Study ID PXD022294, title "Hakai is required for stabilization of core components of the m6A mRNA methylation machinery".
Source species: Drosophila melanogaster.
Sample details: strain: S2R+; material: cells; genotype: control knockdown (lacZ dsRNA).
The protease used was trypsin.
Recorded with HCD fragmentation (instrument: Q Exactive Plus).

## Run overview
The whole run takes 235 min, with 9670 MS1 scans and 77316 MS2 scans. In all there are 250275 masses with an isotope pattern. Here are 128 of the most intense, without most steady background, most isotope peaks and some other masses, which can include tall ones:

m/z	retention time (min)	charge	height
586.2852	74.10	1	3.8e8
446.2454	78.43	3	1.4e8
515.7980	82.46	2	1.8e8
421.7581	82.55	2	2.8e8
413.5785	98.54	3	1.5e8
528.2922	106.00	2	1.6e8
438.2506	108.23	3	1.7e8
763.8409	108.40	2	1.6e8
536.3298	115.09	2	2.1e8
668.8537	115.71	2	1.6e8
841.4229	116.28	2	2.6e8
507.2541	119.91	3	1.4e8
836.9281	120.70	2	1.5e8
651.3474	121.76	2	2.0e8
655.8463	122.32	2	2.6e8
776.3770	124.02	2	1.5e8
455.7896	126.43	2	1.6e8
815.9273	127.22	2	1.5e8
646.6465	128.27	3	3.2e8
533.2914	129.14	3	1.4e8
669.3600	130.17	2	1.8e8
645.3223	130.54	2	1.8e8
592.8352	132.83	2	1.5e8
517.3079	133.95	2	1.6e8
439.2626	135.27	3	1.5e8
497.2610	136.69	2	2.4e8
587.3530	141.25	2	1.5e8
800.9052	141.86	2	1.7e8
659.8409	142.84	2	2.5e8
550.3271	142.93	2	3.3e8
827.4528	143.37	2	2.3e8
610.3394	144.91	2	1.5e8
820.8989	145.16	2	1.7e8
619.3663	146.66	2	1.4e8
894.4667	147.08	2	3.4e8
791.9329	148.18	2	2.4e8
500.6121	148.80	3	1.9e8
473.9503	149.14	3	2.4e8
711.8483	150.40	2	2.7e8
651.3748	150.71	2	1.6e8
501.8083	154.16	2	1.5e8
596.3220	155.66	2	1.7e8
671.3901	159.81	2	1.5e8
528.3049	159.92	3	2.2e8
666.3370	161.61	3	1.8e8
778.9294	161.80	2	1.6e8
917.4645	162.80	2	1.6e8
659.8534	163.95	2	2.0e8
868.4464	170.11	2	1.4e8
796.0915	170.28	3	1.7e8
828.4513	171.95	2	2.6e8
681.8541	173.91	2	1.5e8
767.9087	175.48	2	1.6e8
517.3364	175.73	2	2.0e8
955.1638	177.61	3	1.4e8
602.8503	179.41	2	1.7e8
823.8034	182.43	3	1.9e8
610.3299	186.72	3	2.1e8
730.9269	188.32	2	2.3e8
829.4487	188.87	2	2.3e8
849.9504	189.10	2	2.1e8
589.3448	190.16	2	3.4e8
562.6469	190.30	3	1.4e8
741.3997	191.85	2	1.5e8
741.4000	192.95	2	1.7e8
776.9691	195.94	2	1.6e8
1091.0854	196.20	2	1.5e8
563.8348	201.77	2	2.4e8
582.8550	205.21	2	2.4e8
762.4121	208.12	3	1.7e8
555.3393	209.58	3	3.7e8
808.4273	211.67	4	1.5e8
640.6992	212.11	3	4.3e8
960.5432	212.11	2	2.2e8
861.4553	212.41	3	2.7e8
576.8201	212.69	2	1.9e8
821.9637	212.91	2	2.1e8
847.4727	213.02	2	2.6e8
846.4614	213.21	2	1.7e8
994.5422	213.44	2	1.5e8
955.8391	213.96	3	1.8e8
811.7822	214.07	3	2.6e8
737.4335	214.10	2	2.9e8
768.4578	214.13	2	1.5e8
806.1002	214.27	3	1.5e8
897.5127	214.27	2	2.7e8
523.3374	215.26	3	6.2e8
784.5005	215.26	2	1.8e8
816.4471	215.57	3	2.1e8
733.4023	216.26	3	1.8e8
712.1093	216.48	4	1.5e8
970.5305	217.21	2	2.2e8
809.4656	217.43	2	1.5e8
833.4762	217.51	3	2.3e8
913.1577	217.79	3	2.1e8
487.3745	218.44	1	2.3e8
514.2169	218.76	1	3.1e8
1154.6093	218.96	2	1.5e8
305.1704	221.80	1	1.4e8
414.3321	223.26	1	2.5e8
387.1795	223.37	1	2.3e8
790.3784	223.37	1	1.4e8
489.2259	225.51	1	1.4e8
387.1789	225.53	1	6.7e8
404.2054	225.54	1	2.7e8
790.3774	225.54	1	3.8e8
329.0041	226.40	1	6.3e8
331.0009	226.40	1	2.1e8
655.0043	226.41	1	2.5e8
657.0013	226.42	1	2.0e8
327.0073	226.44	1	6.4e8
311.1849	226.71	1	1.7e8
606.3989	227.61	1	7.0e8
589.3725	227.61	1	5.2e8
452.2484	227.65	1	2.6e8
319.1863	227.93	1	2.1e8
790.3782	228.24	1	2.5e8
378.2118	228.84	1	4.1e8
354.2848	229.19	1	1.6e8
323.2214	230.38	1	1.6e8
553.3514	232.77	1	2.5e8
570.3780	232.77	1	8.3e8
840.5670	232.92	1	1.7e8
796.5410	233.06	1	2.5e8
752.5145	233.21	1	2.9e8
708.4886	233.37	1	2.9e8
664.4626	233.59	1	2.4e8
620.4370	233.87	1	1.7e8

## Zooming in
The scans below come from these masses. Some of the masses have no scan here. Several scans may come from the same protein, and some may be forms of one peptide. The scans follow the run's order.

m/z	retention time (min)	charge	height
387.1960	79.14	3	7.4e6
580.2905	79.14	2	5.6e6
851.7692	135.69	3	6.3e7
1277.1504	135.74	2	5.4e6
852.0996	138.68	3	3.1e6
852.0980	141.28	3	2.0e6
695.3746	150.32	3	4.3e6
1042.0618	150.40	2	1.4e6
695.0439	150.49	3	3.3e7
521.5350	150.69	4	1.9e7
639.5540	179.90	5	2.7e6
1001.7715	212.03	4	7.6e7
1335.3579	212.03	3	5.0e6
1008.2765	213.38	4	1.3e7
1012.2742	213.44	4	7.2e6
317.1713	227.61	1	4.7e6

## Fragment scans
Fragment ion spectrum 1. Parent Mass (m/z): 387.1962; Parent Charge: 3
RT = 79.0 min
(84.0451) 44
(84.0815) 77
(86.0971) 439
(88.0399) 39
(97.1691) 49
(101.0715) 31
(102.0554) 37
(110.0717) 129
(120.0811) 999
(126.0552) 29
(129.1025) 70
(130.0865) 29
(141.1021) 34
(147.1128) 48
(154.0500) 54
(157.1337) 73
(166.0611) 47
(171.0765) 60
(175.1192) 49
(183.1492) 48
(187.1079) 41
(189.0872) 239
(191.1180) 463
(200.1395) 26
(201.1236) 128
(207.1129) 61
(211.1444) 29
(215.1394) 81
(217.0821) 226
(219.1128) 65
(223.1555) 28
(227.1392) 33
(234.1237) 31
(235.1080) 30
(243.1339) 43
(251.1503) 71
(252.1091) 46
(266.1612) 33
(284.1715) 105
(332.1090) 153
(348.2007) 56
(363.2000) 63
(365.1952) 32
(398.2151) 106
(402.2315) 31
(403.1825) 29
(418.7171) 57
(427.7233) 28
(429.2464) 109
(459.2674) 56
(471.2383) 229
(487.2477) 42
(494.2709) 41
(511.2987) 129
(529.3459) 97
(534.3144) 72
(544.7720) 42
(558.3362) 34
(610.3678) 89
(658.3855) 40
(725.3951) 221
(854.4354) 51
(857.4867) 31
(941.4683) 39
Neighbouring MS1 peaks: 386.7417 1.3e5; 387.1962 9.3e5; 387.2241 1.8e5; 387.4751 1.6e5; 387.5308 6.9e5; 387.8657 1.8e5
Fragment assignments: 84.0451 imm(E-H2O), 84.0815 imm(K-NH3), 86.0971 imm(L/I), 88.0399 imm(D), 102.0554 imm(E), 110.0717 imm(H), 120.0811 imm(F), 129.1025 y_1-H2O, 130.0865 y_1-NH3, 147.1128 y_1, 189.0872 internal SE-CO, 191.1180 a_2, 207.1129 internal FS-CO, 217.0821 internal SE, 219.1128 b_2, 235.1080 internal FS, 252.1091 internal NH, 266.1612 y_2-H2O, 284.1715 y_2, 332.1090 internal SED, 363.2000 y_6^2+, 365.1952 internal LNH, 398.2151 y_3, 418.7171 y_7-H2O^2+, 427.7233 y_7^2+, 471.2383 y_8^2+, 494.2709 y_4-NH3, 511.2987 y_4, 544.7720 y_9^2+, 610.3678 y_5, 725.3951 y_6, 854.4354 y_7, 941.4683 y_8
First choice: AFSEDVLNHK
Probability correct: 99%
From: Staphylococcal nuclease domain-containing protein 1 (Tudor-SN, Q9W0S7)

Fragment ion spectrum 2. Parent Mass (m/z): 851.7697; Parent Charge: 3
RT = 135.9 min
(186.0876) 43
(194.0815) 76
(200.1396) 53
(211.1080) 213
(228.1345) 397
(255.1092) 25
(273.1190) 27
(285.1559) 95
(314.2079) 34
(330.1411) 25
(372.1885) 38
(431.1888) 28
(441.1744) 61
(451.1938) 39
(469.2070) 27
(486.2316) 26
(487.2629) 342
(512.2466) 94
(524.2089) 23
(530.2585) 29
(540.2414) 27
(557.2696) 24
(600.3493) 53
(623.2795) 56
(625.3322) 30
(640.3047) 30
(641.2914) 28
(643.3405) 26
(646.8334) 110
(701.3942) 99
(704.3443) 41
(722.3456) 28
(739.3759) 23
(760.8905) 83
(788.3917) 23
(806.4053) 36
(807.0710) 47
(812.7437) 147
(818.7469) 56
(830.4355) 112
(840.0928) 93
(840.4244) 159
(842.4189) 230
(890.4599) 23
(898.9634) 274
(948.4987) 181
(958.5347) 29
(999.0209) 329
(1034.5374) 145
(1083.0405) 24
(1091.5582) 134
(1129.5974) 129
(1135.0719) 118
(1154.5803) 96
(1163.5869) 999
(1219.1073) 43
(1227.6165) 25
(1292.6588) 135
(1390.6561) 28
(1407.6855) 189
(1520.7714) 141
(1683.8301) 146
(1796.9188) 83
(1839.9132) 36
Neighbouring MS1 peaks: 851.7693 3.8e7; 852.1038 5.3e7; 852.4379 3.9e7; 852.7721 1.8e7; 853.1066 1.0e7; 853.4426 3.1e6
Fragment assignments: 186.0876 internal QG, 200.1396 a_2, 211.1080 b_2-NH3, 228.1345 b_2, 255.1092 internal QGS-H2O, 273.1190 internal QGS, 285.1559 b_3, 314.2079 internal TVL, 330.1411 internal GSNA, 372.1885 b_4, 469.2070 b_5-NH3, 486.2316 b_5, 487.2629 y_4, 540.2414 b_6-NH3, 557.2696 b_6, 600.3493 y_5, 640.3047 b_7-H2O, 641.2914 b_7-NH3, 646.8334 y_11^2+, 701.3942 y_6, 704.3443 y_12^2+, 739.3759 b_8-H2O, 760.8905 y_13^2+, 818.7469 y_22^3+, 830.4355 y_7, 842.4189 y_14^2+, 898.9634 y_15^2+, 948.4987 y_16^2+, 958.5347 y_8, 999.0209 y_17^2+, 1034.5374 y_18^2+, 1083.0405 y_19-NH3^2+, 1091.5582 y_19^2+, 1129.5974 y_10, 1135.0719 y_20^2+, 1154.5803 y_21-H2O^2+, 1163.5869 y_21^2+, 1219.1073 y_22-NH3^2+, 1227.6165 y_22^2+, 1292.6588 y_11, 1390.6561 y_12-NH3, 1407.6855 y_12, 1520.7714 y_13, 1683.8301 y_14, 1796.9188 y_15
First choice: VQGSNATVLYIDYGNKETLPTNR
Probability correct: 99%
From: Staphylococcal nuclease domain-containing protein 1 (Tudor-SN, Q9W0S7)

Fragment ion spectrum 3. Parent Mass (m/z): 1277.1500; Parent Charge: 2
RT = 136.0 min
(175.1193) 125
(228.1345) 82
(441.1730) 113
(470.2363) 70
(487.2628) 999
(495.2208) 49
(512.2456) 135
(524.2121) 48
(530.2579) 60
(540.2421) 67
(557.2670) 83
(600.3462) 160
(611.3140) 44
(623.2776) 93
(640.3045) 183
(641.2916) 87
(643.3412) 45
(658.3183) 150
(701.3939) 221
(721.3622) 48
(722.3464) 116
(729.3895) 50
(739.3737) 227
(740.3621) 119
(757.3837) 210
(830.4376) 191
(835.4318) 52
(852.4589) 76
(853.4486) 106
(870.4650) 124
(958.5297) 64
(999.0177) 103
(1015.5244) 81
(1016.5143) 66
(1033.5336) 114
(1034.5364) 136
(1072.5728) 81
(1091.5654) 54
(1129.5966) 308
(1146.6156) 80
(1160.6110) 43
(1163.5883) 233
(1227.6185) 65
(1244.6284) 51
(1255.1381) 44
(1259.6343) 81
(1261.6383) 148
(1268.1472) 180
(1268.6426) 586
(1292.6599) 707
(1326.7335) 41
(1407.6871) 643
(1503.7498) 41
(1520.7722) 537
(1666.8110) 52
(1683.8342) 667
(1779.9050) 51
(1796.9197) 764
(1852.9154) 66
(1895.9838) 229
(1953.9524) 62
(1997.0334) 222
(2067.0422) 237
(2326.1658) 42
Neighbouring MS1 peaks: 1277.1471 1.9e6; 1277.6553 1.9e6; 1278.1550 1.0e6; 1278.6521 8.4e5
Same neutral mass as scan 2, in a different charge state and at about the same time. Shared peaks include that scan's y_13, y_14, y_15, y_17^2+, y_18^2+, y_19^2+, y_21^2+ and y_22^2+.
Fragment assignments: 175.1193 y_1, 228.1345 b_2, 470.2363 y_4-NH3, 487.2628 y_4, 540.2421 b_6-NH3, 557.2670 b_6, 600.3462 y_5, 640.3045 b_7-H2O, 641.2916 b_7-NH3, 658.3183 b_7, 701.3939 y_6, 729.3895 a_8, 739.3737 b_8-H2O, 740.3621 b_8-NH3, 757.3837 b_8, 830.4376 y_7, 852.4589 b_9-H2O, 853.4486 b_9-NH3, 870.4650 b_9, 958.5297 y_8, 999.0177 y_17^2+, 1015.5244 b_10-H2O, 1016.5143 b_10-NH3, 1033.5336 b_10, 1034.5364 y_18^2+, 1072.5728 y_9, 1091.5654 y_19^2+, 1129.5966 y_10, 1146.6156 b_11, 1163.5883 y_21^2+, 1227.6185 y_22^2+, 1261.6383 b_12, 1268.1472 parent-H2O^2+, 1268.6426 parent-NH3^2+, 1292.6599 y_11, 1407.6871 y_12, 1503.7498 y_13-NH3, 1520.7722 y_13, 1666.8110 y_14-NH3, 1683.8342 y_14, 1779.9050 y_15-NH3, 1796.9197 y_15, 1852.9154 b_17, 1895.9838 y_16, 1953.9524 b_18, 1997.0334 y_17, 2067.0422 b_19, 2326.1658 y_21
First choice: VQGSNATVLYIDYGNKETLPTNR
Probability correct: 99%
From: Staphylococcal nuclease domain-containing protein 1 (Tudor-SN, Q9W0S7)

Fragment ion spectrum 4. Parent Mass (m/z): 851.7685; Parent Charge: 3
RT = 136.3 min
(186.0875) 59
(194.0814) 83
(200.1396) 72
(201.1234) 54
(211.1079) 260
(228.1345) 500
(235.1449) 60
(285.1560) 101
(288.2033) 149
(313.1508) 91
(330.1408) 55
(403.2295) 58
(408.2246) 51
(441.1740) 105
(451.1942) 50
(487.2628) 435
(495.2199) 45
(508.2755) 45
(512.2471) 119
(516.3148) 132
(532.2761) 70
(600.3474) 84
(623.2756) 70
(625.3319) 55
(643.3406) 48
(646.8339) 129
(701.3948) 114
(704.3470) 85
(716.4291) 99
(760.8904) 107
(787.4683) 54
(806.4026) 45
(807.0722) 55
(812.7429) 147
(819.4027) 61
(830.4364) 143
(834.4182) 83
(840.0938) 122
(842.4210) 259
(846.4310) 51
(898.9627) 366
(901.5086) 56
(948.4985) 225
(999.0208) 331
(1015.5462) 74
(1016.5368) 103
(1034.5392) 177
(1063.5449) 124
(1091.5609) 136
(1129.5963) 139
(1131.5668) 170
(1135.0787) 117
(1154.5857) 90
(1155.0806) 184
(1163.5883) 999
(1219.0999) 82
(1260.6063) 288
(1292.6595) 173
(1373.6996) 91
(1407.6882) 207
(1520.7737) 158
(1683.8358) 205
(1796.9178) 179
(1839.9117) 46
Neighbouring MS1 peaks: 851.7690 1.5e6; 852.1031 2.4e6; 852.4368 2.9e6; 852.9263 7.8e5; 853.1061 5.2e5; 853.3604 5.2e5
The same neutral mass as scan 3, at another charge and at about the same time. The peaks in common include that scan's y_12, y_13, y_14, y_15, y_17^2+, y_18^2+, y_19^2+ and y_21^2+.
Fragment assignments: 186.0875 internal QG, 200.1396 a_2, 201.1234 internal TV, 211.1079 b_2-NH3, 228.1345 b_2, 285.1560 b_3, 313.1508 internal PTN, 330.1408 internal GSNA, 487.2628 y_4, 600.3474 y_5, 646.8339 y_11^2+, 701.3948 y_6, 704.3470 y_12^2+, 760.8904 y_13^2+, 830.4364 y_7, 842.4210 y_14^2+, 898.9627 y_15^2+, 948.4985 y_16^2+, 999.0208 y_17^2+, 1034.5392 y_18^2+, 1091.5609 y_19^2+, 1129.5963 y_10, 1135.0787 y_20^2+, 1154.5857 y_21-H2O^2+, 1155.0806 y_21-NH3^2+, 1163.5883 y_21^2+, 1219.0999 y_22-NH3^2+, 1292.6595 y_11, 1407.6882 y_12, 1520.7737 y_13, 1683.8358 y_14, 1796.9178 y_15
First choice: VQGSNATVLYIDYGNKETLPTNR
Probability correct: 99%
From: Staphylococcal nuclease domain-containing protein 1 (Tudor-SN, Q9W0S7)

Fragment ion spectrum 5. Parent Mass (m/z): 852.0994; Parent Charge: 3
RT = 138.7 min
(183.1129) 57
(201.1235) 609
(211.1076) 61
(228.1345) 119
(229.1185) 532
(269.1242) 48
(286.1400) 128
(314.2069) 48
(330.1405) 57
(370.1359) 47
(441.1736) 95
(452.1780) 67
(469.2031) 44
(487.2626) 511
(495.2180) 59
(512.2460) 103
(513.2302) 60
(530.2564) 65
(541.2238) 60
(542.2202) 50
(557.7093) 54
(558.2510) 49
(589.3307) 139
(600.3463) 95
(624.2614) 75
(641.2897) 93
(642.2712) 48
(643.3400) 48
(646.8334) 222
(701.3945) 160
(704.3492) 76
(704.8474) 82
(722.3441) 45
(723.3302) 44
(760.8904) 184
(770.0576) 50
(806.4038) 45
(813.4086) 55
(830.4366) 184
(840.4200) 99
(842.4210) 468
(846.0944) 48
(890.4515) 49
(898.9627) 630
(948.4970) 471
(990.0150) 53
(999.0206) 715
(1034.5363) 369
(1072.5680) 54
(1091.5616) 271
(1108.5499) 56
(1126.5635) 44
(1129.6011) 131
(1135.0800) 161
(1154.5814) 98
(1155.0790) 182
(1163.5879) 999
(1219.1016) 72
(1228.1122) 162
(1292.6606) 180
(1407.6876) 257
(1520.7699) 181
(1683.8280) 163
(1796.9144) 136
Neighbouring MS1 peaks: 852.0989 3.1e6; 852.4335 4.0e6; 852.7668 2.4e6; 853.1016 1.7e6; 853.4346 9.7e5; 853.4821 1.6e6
Compared with scan 2, this peptide measures about 0.99 Da heavier. Shared peaks include scan 2's y_15, y_15^2+, y_16^2+, y_17^2+, y_18^2+, y_19^2+, y_20^2+ and y_21^2+. Shifted by that mass, divided by the ion's charge: that scan's b_2 to 229.1185, b_3 to 286.1400, b_6 to 558.2510, y_22^2+ to 1228.1122.
Fragment assignments: 201.1235 a_2, 211.1076 b_2-H2O, 229.1185 b_2, 286.1400 b_3, 314.2069 internal TVL, 330.1405 internal GSNA, 469.2031 b_5-H2O, 487.2626 y_4, 530.2564 a_6, 541.2238 b_6-NH3, 558.2510 b_6, 600.3463 y_5, 641.2897 b_7-H2O, 642.2712 b_7-NH3, 646.8334 y_11^2+, 701.3945 y_6, 704.3492 y_12^2+, 704.8474 y_12^2+ isotope, 760.8904 y_13^2+, 813.4086 y_7-NH3, 830.4366 y_7, 842.4210 y_14^2+, 846.0944 parent-H2O^3+, 890.4515 y_15-NH3^2+, 898.9627 y_15^2+, 948.4970 y_16^2+, 990.0150 y_17-H2O^2+, 999.0206 y_17^2+, 1034.5363 y_18^2+, 1072.5680 y_9, 1091.5616 y_19^2+, 1126.5635 y_20-NH3^2+, 1129.6011 y_10, 1135.0800 y_20^2+, 1154.5814 y_21-H2O^2+, 1155.0790 y_21-NH3^2+, 1163.5879 y_21^2+, 1219.1016 y_22-H2O^2+, 1228.1122 y_22^2+, 1292.6606 y_11, 1407.6876 y_12, 1520.7699 y_13, 1683.8280 y_14, 1796.9144 y_15
First choice: VQ(deam)GSNATVLYIDYGNKETLPTNR
Probability correct: 98%
From: Staphylococcal nuclease domain-containing protein 1 (Tudor-SN, Q9W0S7)

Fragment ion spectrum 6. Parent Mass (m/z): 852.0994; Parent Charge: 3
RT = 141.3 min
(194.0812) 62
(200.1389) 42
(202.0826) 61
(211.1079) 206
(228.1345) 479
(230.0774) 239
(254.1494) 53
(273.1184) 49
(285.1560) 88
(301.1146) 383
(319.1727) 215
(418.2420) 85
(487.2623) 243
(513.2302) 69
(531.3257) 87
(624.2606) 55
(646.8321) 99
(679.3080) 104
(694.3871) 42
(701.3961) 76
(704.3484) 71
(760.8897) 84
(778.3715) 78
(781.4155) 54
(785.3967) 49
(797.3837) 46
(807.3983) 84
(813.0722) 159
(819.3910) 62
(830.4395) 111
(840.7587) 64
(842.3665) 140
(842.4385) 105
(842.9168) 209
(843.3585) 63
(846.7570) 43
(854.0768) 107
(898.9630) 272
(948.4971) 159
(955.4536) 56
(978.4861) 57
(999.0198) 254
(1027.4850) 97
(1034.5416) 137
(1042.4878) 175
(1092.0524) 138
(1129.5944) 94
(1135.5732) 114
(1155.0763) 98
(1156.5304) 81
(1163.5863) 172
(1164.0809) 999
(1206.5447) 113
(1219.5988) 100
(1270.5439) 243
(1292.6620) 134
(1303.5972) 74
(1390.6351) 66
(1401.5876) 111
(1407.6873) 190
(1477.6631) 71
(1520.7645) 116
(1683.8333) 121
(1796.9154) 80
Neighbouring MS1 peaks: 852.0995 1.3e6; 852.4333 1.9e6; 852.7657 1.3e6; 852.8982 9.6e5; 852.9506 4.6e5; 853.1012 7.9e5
Same precursor as scan 5, but 3 min later. A modification may sit on another residue here, which would move the fragments between the two sites. The peaks in common include scan 5's y_13, y_13^2+, y_14, y_15, y_15^2+, y_16^2+, y_17^2+ and y_18^2+.
Fragment assignments: 200.1389 a_2, 211.1079 b_2-NH3, 228.1345 b_2, 273.1184 internal QGS, 285.1560 b_3, 487.2623 y_4, 646.8321 y_11^2+, 701.3961 y_6, 704.3484 y_12^2+, 760.8897 y_13^2+, 830.4395 y_7, 898.9630 y_15^2+, 948.4971 y_16^2+, 999.0198 y_17^2+, 1034.5416 y_18^2+, 1092.0524 y_19^2+, 1129.5944 y_10, 1135.5732 y_20^2+, 1155.0763 y_21-H2O^2+, 1164.0809 y_21^2+, 1219.5988 y_22-NH3^2+, 1292.6620 y_11, 1407.6873 y_12, 1520.7645 y_13, 1683.8333 y_14, 1796.9154 y_15
First choice: VQGSN(deam)ATVLYIDYGNKETLPTNR
Probability correct: 98%
From: Staphylococcal nuclease domain-containing protein 1 (Tudor-SN, Q9W0S7)

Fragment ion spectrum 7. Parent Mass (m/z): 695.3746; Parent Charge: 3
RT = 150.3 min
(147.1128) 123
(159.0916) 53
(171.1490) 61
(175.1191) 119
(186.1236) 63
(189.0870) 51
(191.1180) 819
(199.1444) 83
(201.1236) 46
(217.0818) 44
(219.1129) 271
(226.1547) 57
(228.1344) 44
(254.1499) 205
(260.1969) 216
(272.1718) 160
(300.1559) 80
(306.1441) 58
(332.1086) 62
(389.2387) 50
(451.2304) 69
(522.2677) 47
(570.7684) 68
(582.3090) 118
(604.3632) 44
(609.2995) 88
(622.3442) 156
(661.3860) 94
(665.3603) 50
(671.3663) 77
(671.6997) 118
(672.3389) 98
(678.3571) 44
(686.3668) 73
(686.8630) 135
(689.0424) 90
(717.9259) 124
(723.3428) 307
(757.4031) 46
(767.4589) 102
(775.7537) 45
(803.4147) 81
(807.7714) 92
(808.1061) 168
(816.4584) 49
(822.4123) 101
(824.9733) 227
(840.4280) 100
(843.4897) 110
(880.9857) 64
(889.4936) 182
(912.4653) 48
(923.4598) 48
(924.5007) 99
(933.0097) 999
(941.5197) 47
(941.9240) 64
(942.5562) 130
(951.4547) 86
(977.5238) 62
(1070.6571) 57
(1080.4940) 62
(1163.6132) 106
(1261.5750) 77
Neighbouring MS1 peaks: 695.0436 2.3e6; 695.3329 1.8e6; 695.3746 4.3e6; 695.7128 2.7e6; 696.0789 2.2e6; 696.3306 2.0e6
Fragment assignments: 147.1128 y_1, 189.0870 internal SE-CO, 191.1180 a_2, 217.0818 internal SE, 219.1129 b_2, 228.1344 internal LN, 260.1969 y_2, 306.1441 b_3, 332.1086 internal SED, 389.2387 y_3, 604.3632 y_10^2+, 622.3442 y_16^3+, 661.3860 y_11^2+, 671.3663 y_17^3+, 671.6997 y_17^3+ isotope, 689.0424 parent-H2O^3+, 717.9259 y_12^2+, 767.4589 y_13^2+, 816.4584 y_14-NH3^2+, 824.9733 y_14^2+, 843.4897 y_7, 880.9857 y_15-NH3^2+, 889.4936 y_15^2+, 912.4653 b_16^2+, 924.5007 y_16-NH3^2+, 933.0097 y_16^2+, 942.5562 y_8, 1070.6571 y_9
First choice: AFSEDVLNHKVQLNVELK isolated at M+1
Probability correct: 90%
From: Staphylococcal nuclease domain-containing protein 1 (Tudor-SN, Q9W0S7)

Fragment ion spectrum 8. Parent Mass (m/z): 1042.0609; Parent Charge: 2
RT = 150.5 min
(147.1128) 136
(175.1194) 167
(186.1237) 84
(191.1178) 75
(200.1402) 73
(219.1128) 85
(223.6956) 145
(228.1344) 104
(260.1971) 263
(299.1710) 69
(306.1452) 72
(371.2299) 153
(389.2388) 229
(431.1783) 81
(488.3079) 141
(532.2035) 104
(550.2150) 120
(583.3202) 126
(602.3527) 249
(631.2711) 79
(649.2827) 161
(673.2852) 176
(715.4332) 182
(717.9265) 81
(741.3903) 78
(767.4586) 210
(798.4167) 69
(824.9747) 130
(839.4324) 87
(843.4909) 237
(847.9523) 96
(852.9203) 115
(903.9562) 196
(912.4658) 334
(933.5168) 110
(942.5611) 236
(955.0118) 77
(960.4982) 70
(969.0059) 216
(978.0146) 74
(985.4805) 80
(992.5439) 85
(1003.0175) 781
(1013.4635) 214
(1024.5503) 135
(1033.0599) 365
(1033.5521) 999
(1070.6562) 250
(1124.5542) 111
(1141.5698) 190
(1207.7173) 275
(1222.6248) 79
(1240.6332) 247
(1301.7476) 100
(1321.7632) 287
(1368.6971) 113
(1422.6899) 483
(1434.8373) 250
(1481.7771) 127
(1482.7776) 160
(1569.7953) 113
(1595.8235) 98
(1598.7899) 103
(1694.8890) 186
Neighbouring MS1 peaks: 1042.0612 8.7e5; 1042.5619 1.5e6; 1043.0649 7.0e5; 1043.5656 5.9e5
Compared with scan 1, the neutral mass is about 923.54 Da heavier. Recurring here: scan 1's b_2 and y_1. Moved by the same mass, divided by the ion's charge: that scan's y_2 to 1207.7173 (y_10 here), y_3 to 1321.7632 (y_11 here), y_4 to 1434.8373 (y_12 here), y_6^2+ to 824.9747 (y_14^2+ here).
Fragment assignments: 147.1128 y_1, 191.1178 a_2, 200.1402 internal LN-CO, 219.1128 b_2, 228.1344 internal LN, 260.1971 y_2, 306.1452 b_3, 371.2299 y_3-H2O, 389.2388 y_3, 431.1783 internal SEDV, 488.3079 y_4, 532.2035 b_5-H2O, 550.2150 b_5, 602.3527 y_5, 631.2711 b_6-H2O, 649.2827 b_6, 715.4332 y_6, 717.9265 y_12^2+, 741.3903 b_13^2+, 767.4586 y_13^2+, 798.4167 b_14^2+, 824.9747 y_14^2+, 839.4324 b_15-NH3^2+, 843.4909 y_7, 847.9523 b_15^2+, 903.9562 b_16-NH3^2+, 912.4658 b_16^2+, 942.5611 y_8, 960.4982 b_17-NH3^2+, 969.0059 b_17^2+, 985.4805 a_9, 1013.4635 b_9, 1033.0599 parent-H2O^2+, 1033.5521 parent-NH3^2+, 1070.6562 y_9, 1141.5698 b_10, 1207.7173 y_10, 1222.6248 b_11-H2O, 1240.6332 b_11, 1321.7632 y_11, 1368.6971 b_12, 1434.8373 y_12, 1481.7771 b_13, 1482.7776 b_13 isotope, 1595.8235 b_14, 1694.8890 b_15
First choice: AFSEDVLNHKVQLNVELK
Probability correct: 99%
From: Staphylococcal nuclease domain-containing protein 1 (Tudor-SN, Q9W0S7)

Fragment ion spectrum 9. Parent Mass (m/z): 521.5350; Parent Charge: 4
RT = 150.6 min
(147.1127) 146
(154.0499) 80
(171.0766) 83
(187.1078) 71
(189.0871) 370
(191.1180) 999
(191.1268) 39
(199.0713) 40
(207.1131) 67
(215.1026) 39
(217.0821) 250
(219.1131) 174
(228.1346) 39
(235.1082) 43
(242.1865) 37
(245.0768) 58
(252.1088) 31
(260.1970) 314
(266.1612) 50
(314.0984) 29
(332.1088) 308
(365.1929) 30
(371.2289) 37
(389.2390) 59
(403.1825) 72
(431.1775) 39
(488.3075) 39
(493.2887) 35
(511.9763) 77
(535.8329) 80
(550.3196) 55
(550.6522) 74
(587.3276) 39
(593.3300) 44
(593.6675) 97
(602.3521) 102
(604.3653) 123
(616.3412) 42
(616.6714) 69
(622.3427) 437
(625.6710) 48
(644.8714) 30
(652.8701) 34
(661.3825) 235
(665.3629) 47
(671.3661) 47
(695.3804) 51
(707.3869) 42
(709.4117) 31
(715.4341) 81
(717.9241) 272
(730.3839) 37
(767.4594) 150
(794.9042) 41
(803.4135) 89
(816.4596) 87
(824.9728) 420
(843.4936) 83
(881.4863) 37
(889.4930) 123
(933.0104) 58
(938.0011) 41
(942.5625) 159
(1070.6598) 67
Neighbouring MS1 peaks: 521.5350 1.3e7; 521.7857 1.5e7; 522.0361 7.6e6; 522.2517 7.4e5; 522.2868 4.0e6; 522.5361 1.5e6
The same neutral mass as scan 8, at another charge and at about the same time. Shared peaks include that scan's y_5, y_6, y_7, y_8, y_9, y_12^2+, y_13^2+ and y_14^2+.
Fragment assignments: 147.1127 y_1, 187.1078 internal DV-CO, 189.0871 internal SE-CO, 191.1180 a_2, 199.0713 internal SE-H2O, 207.1131 internal FS-CO, 215.1026 internal DV, 217.0821 internal SE, 219.1131 b_2, 228.1346 internal LN, 235.1082 internal FS, 242.1865 y_2-H2O, 245.0768 internal ED, 252.1088 internal NH, 260.1970 y_2, 266.1612 internal HK, 314.0984 internal SED-H2O, 332.1088 internal SED, 365.1929 internal LNH, 371.2289 y_3-H2O, 389.2390 y_3, 431.1775 internal SEDV, 488.3075 y_4, 493.2887 internal LNHK, 511.9763 y_13^3+, 535.8329 y_9^2+, 550.3196 y_14^3+, 550.6522 y_14^3+ isotope, 593.3300 y_15^3+, 602.3521 y_5, 604.3653 y_10^2+, 622.3427 y_16^3+, 652.8701 y_11-NH3^2+, 661.3825 y_11^2+, 671.3661 y_17^3+, 709.4117 y_12-NH3^2+, 715.4341 y_6, 717.9241 y_12^2+, 767.4594 y_13^2+, 816.4596 y_14-NH3^2+, 824.9728 y_14^2+, 843.4936 y_7, 889.4930 y_15^2+, 933.0104 y_16^2+, 942.5625 y_8, 1070.6598 y_9
First choice: AFSEDVLNHKVQLNVELK
Probability correct: 99%
From: Staphylococcal nuclease domain-containing protein 1 (Tudor-SN, Q9W0S7)

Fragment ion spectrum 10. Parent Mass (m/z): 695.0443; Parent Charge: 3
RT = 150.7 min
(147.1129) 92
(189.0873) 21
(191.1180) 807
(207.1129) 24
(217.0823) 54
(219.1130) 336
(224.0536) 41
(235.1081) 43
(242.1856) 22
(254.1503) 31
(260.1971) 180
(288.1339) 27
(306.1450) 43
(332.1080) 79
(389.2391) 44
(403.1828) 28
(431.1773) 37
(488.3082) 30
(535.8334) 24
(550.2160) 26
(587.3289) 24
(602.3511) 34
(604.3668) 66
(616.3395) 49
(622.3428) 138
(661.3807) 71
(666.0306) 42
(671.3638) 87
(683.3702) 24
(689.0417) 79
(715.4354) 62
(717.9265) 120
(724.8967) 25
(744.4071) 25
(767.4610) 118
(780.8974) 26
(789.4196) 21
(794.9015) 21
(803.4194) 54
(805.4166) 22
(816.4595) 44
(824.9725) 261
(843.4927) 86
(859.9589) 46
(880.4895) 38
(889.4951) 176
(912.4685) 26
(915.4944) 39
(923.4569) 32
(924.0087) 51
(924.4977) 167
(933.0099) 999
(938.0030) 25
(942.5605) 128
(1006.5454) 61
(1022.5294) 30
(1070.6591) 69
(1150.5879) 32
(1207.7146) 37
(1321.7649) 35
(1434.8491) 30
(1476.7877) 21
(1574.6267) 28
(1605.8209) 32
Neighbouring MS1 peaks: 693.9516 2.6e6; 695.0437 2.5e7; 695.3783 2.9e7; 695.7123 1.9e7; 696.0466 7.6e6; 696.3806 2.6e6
Same neutral mass as scan 9, at another charge and at about the same time. Recurring here: that scan's y_11^2+, y_12^2+, y_13^2+, y_14^2+, y_15^2+, y_16^2+, y_16^3+ and y_17^3+.
Fragment assignments: 147.1129 y_1, 189.0873 internal SE-CO, 191.1180 a_2, 207.1129 internal FS-CO, 217.0823 internal SE, 219.1130 b_2, 235.1081 internal FS, 242.1856 y_2-H2O, 260.1971 y_2, 288.1339 b_3-H2O, 306.1450 b_3, 332.1080 internal SED, 389.2391 y_3, 431.1773 internal SEDV, 488.3082 y_4, 535.8334 y_9^2+, 550.2160 b_5, 602.3511 y_5, 604.3668 y_10^2+, 622.3428 y_16^3+, 661.3807 y_11^2+, 671.3638 y_17^3+, 689.0417 parent-H2O^3+, 715.4354 y_6, 717.9265 y_12^2+, 767.4610 y_13^2+, 816.4595 y_14-NH3^2+, 824.9725 y_14^2+, 843.4927 y_7, 880.4895 y_15-H2O^2+, 889.4951 y_15^2+, 912.4685 b_16^2+, 924.0087 y_16-H2O^2+, 924.4977 y_16-NH3^2+, 933.0099 y_16^2+, 942.5605 y_8, 1006.5454 y_17^2+, 1070.6591 y_9, 1207.7146 y_10, 1321.7649 y_11, 1434.8491 y_12
First choice: AFSEDVLNHKVQLNVELK
Probability correct: 99%
From: Staphylococcal nuclease domain-containing protein 1 (Tudor-SN, Q9W0S7)

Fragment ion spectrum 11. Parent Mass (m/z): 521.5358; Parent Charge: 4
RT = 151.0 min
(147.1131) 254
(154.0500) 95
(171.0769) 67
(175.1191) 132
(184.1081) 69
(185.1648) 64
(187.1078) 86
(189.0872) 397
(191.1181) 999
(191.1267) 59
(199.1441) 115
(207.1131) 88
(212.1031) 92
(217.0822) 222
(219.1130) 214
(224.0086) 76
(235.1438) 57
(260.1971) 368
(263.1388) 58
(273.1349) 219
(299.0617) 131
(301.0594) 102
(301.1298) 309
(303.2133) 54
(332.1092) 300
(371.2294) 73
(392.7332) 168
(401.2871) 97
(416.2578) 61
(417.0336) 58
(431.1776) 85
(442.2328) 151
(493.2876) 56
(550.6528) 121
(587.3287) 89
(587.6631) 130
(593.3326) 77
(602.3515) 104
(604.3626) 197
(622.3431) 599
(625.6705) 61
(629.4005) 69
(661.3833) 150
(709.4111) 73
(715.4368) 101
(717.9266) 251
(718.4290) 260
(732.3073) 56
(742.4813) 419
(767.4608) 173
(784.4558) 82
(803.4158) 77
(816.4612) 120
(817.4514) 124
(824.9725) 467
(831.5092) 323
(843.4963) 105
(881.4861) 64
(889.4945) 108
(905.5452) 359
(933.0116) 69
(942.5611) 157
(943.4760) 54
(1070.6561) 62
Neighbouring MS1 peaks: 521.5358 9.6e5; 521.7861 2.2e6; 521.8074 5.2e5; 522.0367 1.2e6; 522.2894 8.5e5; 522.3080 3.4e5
Same neutral mass as scan 10, at another charge and at about the same time. Shared peaks include scan 10's y_10^2+, y_11^2+, y_12^2+, y_13^2+, y_14^2+, y_15^2+, y_16^2+ and y_16^3+.
Fragment assignments: 147.1131 y_1, 189.0872 internal SE-CO, 191.1181 a_2, 217.0822 internal SE, 219.1130 b_2, 260.1971 y_2, 332.1092 internal SED, 371.2294 y_3-H2O, 431.1776 internal SEDV, 442.2328 internal DVLN, 493.2876 internal LNHK, 593.3326 y_15^3+, 602.3515 y_5, 604.3626 y_10^2+, 622.3431 y_16^3+, 661.3833 y_11^2+, 709.4111 y_12-NH3^2+, 715.4368 y_6, 717.9266 y_12^2+, 718.4290 y_12^2+ isotope, 767.4608 y_13^2+, 816.4612 y_14-NH3^2+, 824.9725 y_14^2+, 843.4963 y_7, 889.4945 y_15^2+, 933.0116 y_16^2+, 942.5611 y_8, 1070.6561 y_9
First choice: AFSEDVLNHKVQLNVELK
Probability correct: 99%
From: Staphylococcal nuclease domain-containing protein 1 (Tudor-SN, Q9W0S7)
Likely also present: HYILDLLR (2+, m/z 521.81): 175.1191 y_1, 301.1298 b_2, 401.2871 y_3, 629.4005 y_5, 742.4813 y_6, 905.5452 y_7

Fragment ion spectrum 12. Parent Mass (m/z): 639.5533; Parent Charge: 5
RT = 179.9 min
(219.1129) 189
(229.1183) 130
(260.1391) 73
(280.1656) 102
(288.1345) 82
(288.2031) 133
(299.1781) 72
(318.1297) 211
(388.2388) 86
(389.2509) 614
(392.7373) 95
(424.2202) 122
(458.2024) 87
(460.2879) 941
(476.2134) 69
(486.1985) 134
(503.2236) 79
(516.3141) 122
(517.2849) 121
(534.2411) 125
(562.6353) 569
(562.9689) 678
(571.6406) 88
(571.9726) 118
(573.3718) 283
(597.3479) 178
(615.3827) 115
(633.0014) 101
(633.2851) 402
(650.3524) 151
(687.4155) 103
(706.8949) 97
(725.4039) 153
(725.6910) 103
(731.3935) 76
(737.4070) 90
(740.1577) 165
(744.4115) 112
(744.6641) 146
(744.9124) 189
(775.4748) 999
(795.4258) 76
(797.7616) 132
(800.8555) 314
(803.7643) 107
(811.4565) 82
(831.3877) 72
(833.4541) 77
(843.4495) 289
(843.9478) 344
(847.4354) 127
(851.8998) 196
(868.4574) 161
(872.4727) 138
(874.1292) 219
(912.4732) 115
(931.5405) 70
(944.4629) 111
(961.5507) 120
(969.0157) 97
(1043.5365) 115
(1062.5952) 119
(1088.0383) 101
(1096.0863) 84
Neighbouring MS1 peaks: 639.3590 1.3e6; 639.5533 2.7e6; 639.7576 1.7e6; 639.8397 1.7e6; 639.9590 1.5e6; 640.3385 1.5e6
Fragment assignments: 219.1129 b_2, 288.1345 b_3-H2O, 288.2031 y_2, 389.2509 y_3, 392.7373 y_7^2+, 460.2879 y_4, 573.3718 y_5, 687.4155 y_6, 803.7643 b_22^3+, 874.1292 b_24^3+, 912.4732 b_16^2+, 969.0157 b_17^2+
First choice: AFSEDVLNHKVQLNVELKVTGSPNLATLR isolated at M+1
Probability correct: 90%
From: Staphylococcal nuclease domain-containing protein 1 (Tudor-SN, Q9W0S7)

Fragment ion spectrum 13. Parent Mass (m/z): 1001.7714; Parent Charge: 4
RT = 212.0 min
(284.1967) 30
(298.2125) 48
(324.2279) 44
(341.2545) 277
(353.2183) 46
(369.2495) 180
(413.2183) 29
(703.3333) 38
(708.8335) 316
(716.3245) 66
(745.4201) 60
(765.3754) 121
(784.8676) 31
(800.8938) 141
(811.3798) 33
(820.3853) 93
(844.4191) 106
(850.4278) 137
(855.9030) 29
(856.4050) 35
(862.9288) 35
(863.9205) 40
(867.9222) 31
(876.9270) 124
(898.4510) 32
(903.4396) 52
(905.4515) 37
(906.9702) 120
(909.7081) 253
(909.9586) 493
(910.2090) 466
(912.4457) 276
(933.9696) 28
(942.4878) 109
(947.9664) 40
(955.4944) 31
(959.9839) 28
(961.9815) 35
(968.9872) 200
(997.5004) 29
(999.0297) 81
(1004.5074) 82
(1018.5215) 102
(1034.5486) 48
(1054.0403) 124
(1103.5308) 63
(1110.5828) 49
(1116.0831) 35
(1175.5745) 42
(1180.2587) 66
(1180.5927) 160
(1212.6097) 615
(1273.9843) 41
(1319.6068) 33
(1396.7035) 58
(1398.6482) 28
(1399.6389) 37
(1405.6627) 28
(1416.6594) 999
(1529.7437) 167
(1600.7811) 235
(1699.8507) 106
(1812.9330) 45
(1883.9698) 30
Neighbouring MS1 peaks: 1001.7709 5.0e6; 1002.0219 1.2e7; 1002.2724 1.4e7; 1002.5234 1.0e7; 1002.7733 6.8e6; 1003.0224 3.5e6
Fragment assignments: 284.1967 internal ALV, 298.2125 internal LAL, 341.2545 a_4, 353.2183 internal AALP, 369.2495 b_4, 413.2183 internal PPAF, 708.8335 y_12^2+, 745.4201 y_6, 765.3754 y_13^2+, 800.8938 y_14^2+, 850.4278 y_15^2+, 898.4510 y_16-NH3^2+, 906.9702 y_16^2+, 933.9696 y_17-NH3^2+, 942.4878 y_17^2+, 959.9839 b_18-H2O^2+, 968.9872 b_18^2+, 999.0297 y_18^2+, 1004.5074 b_19^2+, 1034.5486 y_19^2+, 1103.5308 y_9, 1116.0831 y_20^2+, 1180.2587 y_32^3+, 1180.5927 y_21^2+, 1212.6097 y_33^3+, 1273.9843 y_35^3+, 1319.6068 y_11, 1396.7035 y_25^2+, 1398.6482 y_12-H2O, 1399.6389 y_12-NH3, 1416.6594 y_12, 1529.7437 y_13, 1600.7811 y_14, 1699.8507 y_15, 1812.9330 y_16, 1883.9698 y_17
First choice: LAALPPAFSSEKPYATEYALALVALPTDNEDKEEALR
Probability correct: 90%
From: Staphylococcal nuclease domain-containing protein 1 (Tudor-SN, Q9W0S7)

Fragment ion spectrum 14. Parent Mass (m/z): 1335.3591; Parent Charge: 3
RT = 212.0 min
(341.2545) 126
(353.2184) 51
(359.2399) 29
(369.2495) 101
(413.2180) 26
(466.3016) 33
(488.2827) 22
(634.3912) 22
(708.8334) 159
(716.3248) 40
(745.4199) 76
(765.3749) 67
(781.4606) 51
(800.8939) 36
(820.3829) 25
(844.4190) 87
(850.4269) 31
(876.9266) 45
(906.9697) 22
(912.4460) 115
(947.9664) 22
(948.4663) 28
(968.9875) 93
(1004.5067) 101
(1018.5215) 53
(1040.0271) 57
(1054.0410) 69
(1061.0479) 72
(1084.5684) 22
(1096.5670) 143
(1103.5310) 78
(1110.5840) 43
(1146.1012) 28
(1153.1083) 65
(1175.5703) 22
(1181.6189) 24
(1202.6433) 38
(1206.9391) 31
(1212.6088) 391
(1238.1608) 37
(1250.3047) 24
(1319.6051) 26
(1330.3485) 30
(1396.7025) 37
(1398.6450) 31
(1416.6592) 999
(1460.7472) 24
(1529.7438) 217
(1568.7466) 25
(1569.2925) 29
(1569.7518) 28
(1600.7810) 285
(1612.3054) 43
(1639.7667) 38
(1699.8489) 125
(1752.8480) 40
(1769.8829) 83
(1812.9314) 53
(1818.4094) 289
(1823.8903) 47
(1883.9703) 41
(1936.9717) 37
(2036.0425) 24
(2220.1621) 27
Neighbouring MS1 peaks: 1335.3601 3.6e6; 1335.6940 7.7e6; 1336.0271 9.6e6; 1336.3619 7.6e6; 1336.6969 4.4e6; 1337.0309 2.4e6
The same neutral mass as scan 13, in a different charge state and at about the same time. The peaks in common include that scan's y_14, y_14^2+, y_15, y_15^2+, y_16, y_16^2+, y_17 and y_25^2+.
Fragment assignments: 341.2545 a_4, 353.2184 internal AALP, 359.2399 y_3, 369.2495 b_4, 413.2180 internal PPAF, 466.3016 b_5, 488.2827 y_4, 634.3912 b_7, 708.8334 y_12^2+, 745.4199 y_6, 765.3749 y_13^2+, 781.4606 b_8, 800.8939 y_14^2+, 850.4269 y_15^2+, 906.9697 y_16^2+, 968.9875 b_18^2+, 1004.5067 b_19^2+, 1061.0479 b_20^2+, 1084.5684 b_11, 1096.5670 b_21^2+, 1103.5310 y_9, 1153.1083 b_22^2+, 1202.6433 b_23^2+, 1238.1608 b_24^2+, 1250.3047 y_34^3+, 1319.6051 y_11, 1396.7025 y_25^2+, 1398.6450 y_12-H2O, 1416.6592 y_12, 1460.7472 y_26^2+, 1529.7438 y_13, 1600.7810 y_14, 1612.3054 y_29^2+, 1699.8489 y_15, 1769.8829 y_32^2+, 1812.9314 y_16, 1818.4094 y_33^2+, 1883.9703 y_17, 1936.9717 b_18
First choice: LAALPPAFSSEKPYATEYALALVALPTDNEDKEEALR
Probability correct: 99%
From: Staphylococcal nuclease domain-containing protein 1 (Tudor-SN, Q9W0S7)

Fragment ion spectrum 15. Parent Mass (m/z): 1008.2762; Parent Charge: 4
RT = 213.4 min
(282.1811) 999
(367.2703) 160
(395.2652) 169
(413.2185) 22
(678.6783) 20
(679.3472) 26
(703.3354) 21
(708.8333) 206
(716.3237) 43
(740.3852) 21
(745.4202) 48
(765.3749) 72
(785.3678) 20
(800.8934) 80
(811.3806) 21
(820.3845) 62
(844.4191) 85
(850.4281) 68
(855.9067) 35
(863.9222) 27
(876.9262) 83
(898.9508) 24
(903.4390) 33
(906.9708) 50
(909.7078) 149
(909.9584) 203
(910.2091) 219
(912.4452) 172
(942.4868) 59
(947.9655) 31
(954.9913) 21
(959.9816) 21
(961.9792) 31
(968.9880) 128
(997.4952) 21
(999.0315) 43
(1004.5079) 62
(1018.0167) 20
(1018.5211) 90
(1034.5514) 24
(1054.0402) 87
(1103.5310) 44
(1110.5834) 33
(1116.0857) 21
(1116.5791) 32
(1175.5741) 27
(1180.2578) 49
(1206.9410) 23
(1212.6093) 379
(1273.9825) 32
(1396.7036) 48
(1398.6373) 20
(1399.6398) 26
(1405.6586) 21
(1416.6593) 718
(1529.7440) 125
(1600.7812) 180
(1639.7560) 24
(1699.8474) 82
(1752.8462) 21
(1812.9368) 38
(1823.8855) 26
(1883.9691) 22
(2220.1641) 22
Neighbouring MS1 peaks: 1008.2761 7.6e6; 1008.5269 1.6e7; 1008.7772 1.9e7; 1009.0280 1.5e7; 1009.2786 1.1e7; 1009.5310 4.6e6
Fragment assignments: 282.1811 b_3, 367.2703 a_4, 395.2652 b_4, 413.2185 internal PPAF, 708.8333 y_12^2+, 745.4202 y_6, 765.3749 y_13^2+, 800.8934 y_14^2+, 850.4281 y_15^2+, 906.9708 y_16^2+, 942.4868 y_17^2+, 999.0315 y_18^2+, 1034.5514 y_19^2+, 1103.5310 y_9, 1110.5834 b_11, 1116.0857 y_20^2+, 1116.5791 y_20^2+ isotope, 1180.2578 y_32^3+, 1212.6093 y_33^3+, 1273.9825 y_35^3+, 1396.7036 y_25^2+, 1398.6373 y_12-H2O, 1399.6398 y_12-NH3, 1416.6593 y_12, 1529.7440 y_13, 1600.7812 y_14, 1699.8474 y_15, 1812.9368 y_16, 1883.9691 y_17
First choice: (+26)-LAALPPAFSSEKPYATEYALALVALPTDNEDKEEALR
Probability correct: 40%
From: Staphylococcal nuclease domain-containing protein 1 (Tudor-SN, Q9W0S7), if the peptide is right

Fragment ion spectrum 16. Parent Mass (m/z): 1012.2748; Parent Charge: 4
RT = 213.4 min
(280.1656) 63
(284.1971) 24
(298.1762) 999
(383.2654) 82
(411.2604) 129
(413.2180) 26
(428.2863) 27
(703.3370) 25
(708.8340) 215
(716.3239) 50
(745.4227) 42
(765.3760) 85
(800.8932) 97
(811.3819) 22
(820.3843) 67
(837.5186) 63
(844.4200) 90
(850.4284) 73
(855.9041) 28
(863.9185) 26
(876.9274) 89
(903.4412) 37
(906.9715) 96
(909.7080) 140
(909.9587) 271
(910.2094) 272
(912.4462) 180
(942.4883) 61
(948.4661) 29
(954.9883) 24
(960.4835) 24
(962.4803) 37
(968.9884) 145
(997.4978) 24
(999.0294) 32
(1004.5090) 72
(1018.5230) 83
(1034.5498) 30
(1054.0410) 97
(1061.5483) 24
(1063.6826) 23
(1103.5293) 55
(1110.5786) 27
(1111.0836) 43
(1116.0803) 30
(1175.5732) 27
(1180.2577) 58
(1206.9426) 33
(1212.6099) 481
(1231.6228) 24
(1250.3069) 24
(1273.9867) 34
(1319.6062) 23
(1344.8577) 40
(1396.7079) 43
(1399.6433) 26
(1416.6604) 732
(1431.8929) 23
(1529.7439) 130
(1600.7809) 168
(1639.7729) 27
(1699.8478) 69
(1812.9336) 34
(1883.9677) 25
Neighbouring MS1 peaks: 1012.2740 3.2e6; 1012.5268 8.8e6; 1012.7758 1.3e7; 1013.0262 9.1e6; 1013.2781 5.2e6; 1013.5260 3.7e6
Fragment assignments: 280.1656 b_3-H2O, 284.1971 internal ALV, 298.1762 b_3, 383.2654 a_4, 411.2604 b_4, 413.2180 internal PPAF, 708.8340 y_12^2+, 745.4227 y_6, 765.3760 y_13^2+, 800.8932 y_14^2+, 850.4284 y_15^2+, 906.9715 y_16^2+, 942.4883 y_17^2+, 999.0294 y_18^2+, 1034.5498 y_19^2+, 1103.5293 y_9, 1116.0803 y_20^2+, 1180.2577 y_32^3+, 1212.6099 y_33^3+, 1250.3069 y_34^3+, 1273.9867 y_35^3+, 1319.6062 y_11, 1396.7079 y_25^2+, 1399.6433 y_12-NH3, 1416.6604 y_12, 1529.7439 y_13, 1600.7809 y_14, 1699.8478 y_15, 1812.9336 y_16, 1883.9677 y_17
First choice: (ac)-LAALPPAFSSEKPYATEYALALVALPTDNEDKEEALR
Probability correct: 40%
From: Staphylococcal nuclease domain-containing protein 1 (Tudor-SN, Q9W0S7), if the peptide is right

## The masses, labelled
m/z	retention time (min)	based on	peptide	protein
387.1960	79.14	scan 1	AFSEDVLNHK	Tudor-SN
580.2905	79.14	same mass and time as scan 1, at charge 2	AFSEDVLNHK	Tudor-SN
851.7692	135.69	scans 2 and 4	VQGSNATVLYIDYGNKETLPTNR	Tudor-SN
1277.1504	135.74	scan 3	VQGSNATVLYIDYGNKETLPTNR	Tudor-SN
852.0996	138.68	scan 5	VQ(deam)GSNATVLYIDYGNKETLPTNR	Tudor-SN
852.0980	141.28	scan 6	VQGSN(deam)ATVLYIDYGNKETLPTNR	Tudor-SN
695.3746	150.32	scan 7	AFSEDVLNHKVQLNVELK isolated at M+1	Tudor-SN
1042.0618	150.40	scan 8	AFSEDVLNHKVQLNVELK	Tudor-SN
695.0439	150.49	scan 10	AFSEDVLNHKVQLNVELK	Tudor-SN
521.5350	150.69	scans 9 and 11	AFSEDVLNHKVQLNVELK	Tudor-SN
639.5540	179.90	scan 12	AFSEDVLNHKVQLNVELKVTGSPNLATLR isolated at M+1	Tudor-SN
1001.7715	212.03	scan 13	LAALPPAFSSEKPYATEYALALVALPTDNEDKEEALR	Tudor-SN
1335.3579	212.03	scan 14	LAALPPAFSSEKPYATEYALALVALPTDNEDKEEALR	Tudor-SN
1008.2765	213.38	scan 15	(+26)-LAALPPAFSSEKPYATEYALALVALPTDNEDKEEALR (only a guess)	Tudor-SN, if the peptide is right
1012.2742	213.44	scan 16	(ac)-LAALPPAFSSEKPYATEYALALVALPTDNEDKEEALR (only a guess)	Tudor-SN, if the peptide is right
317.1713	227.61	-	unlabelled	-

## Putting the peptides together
- Scans 1, 2, 3, 4, 5, 6, 7, 8, 9, 10, 11, 12, 13 and 14: 5 peptides of Staphylococcal nuclease domain-containing protein 1 (Tudor-SN, Q9W0S7). These scans cover residues 774-862 of its 926 residues. Scans 15 and 16 may belong here too.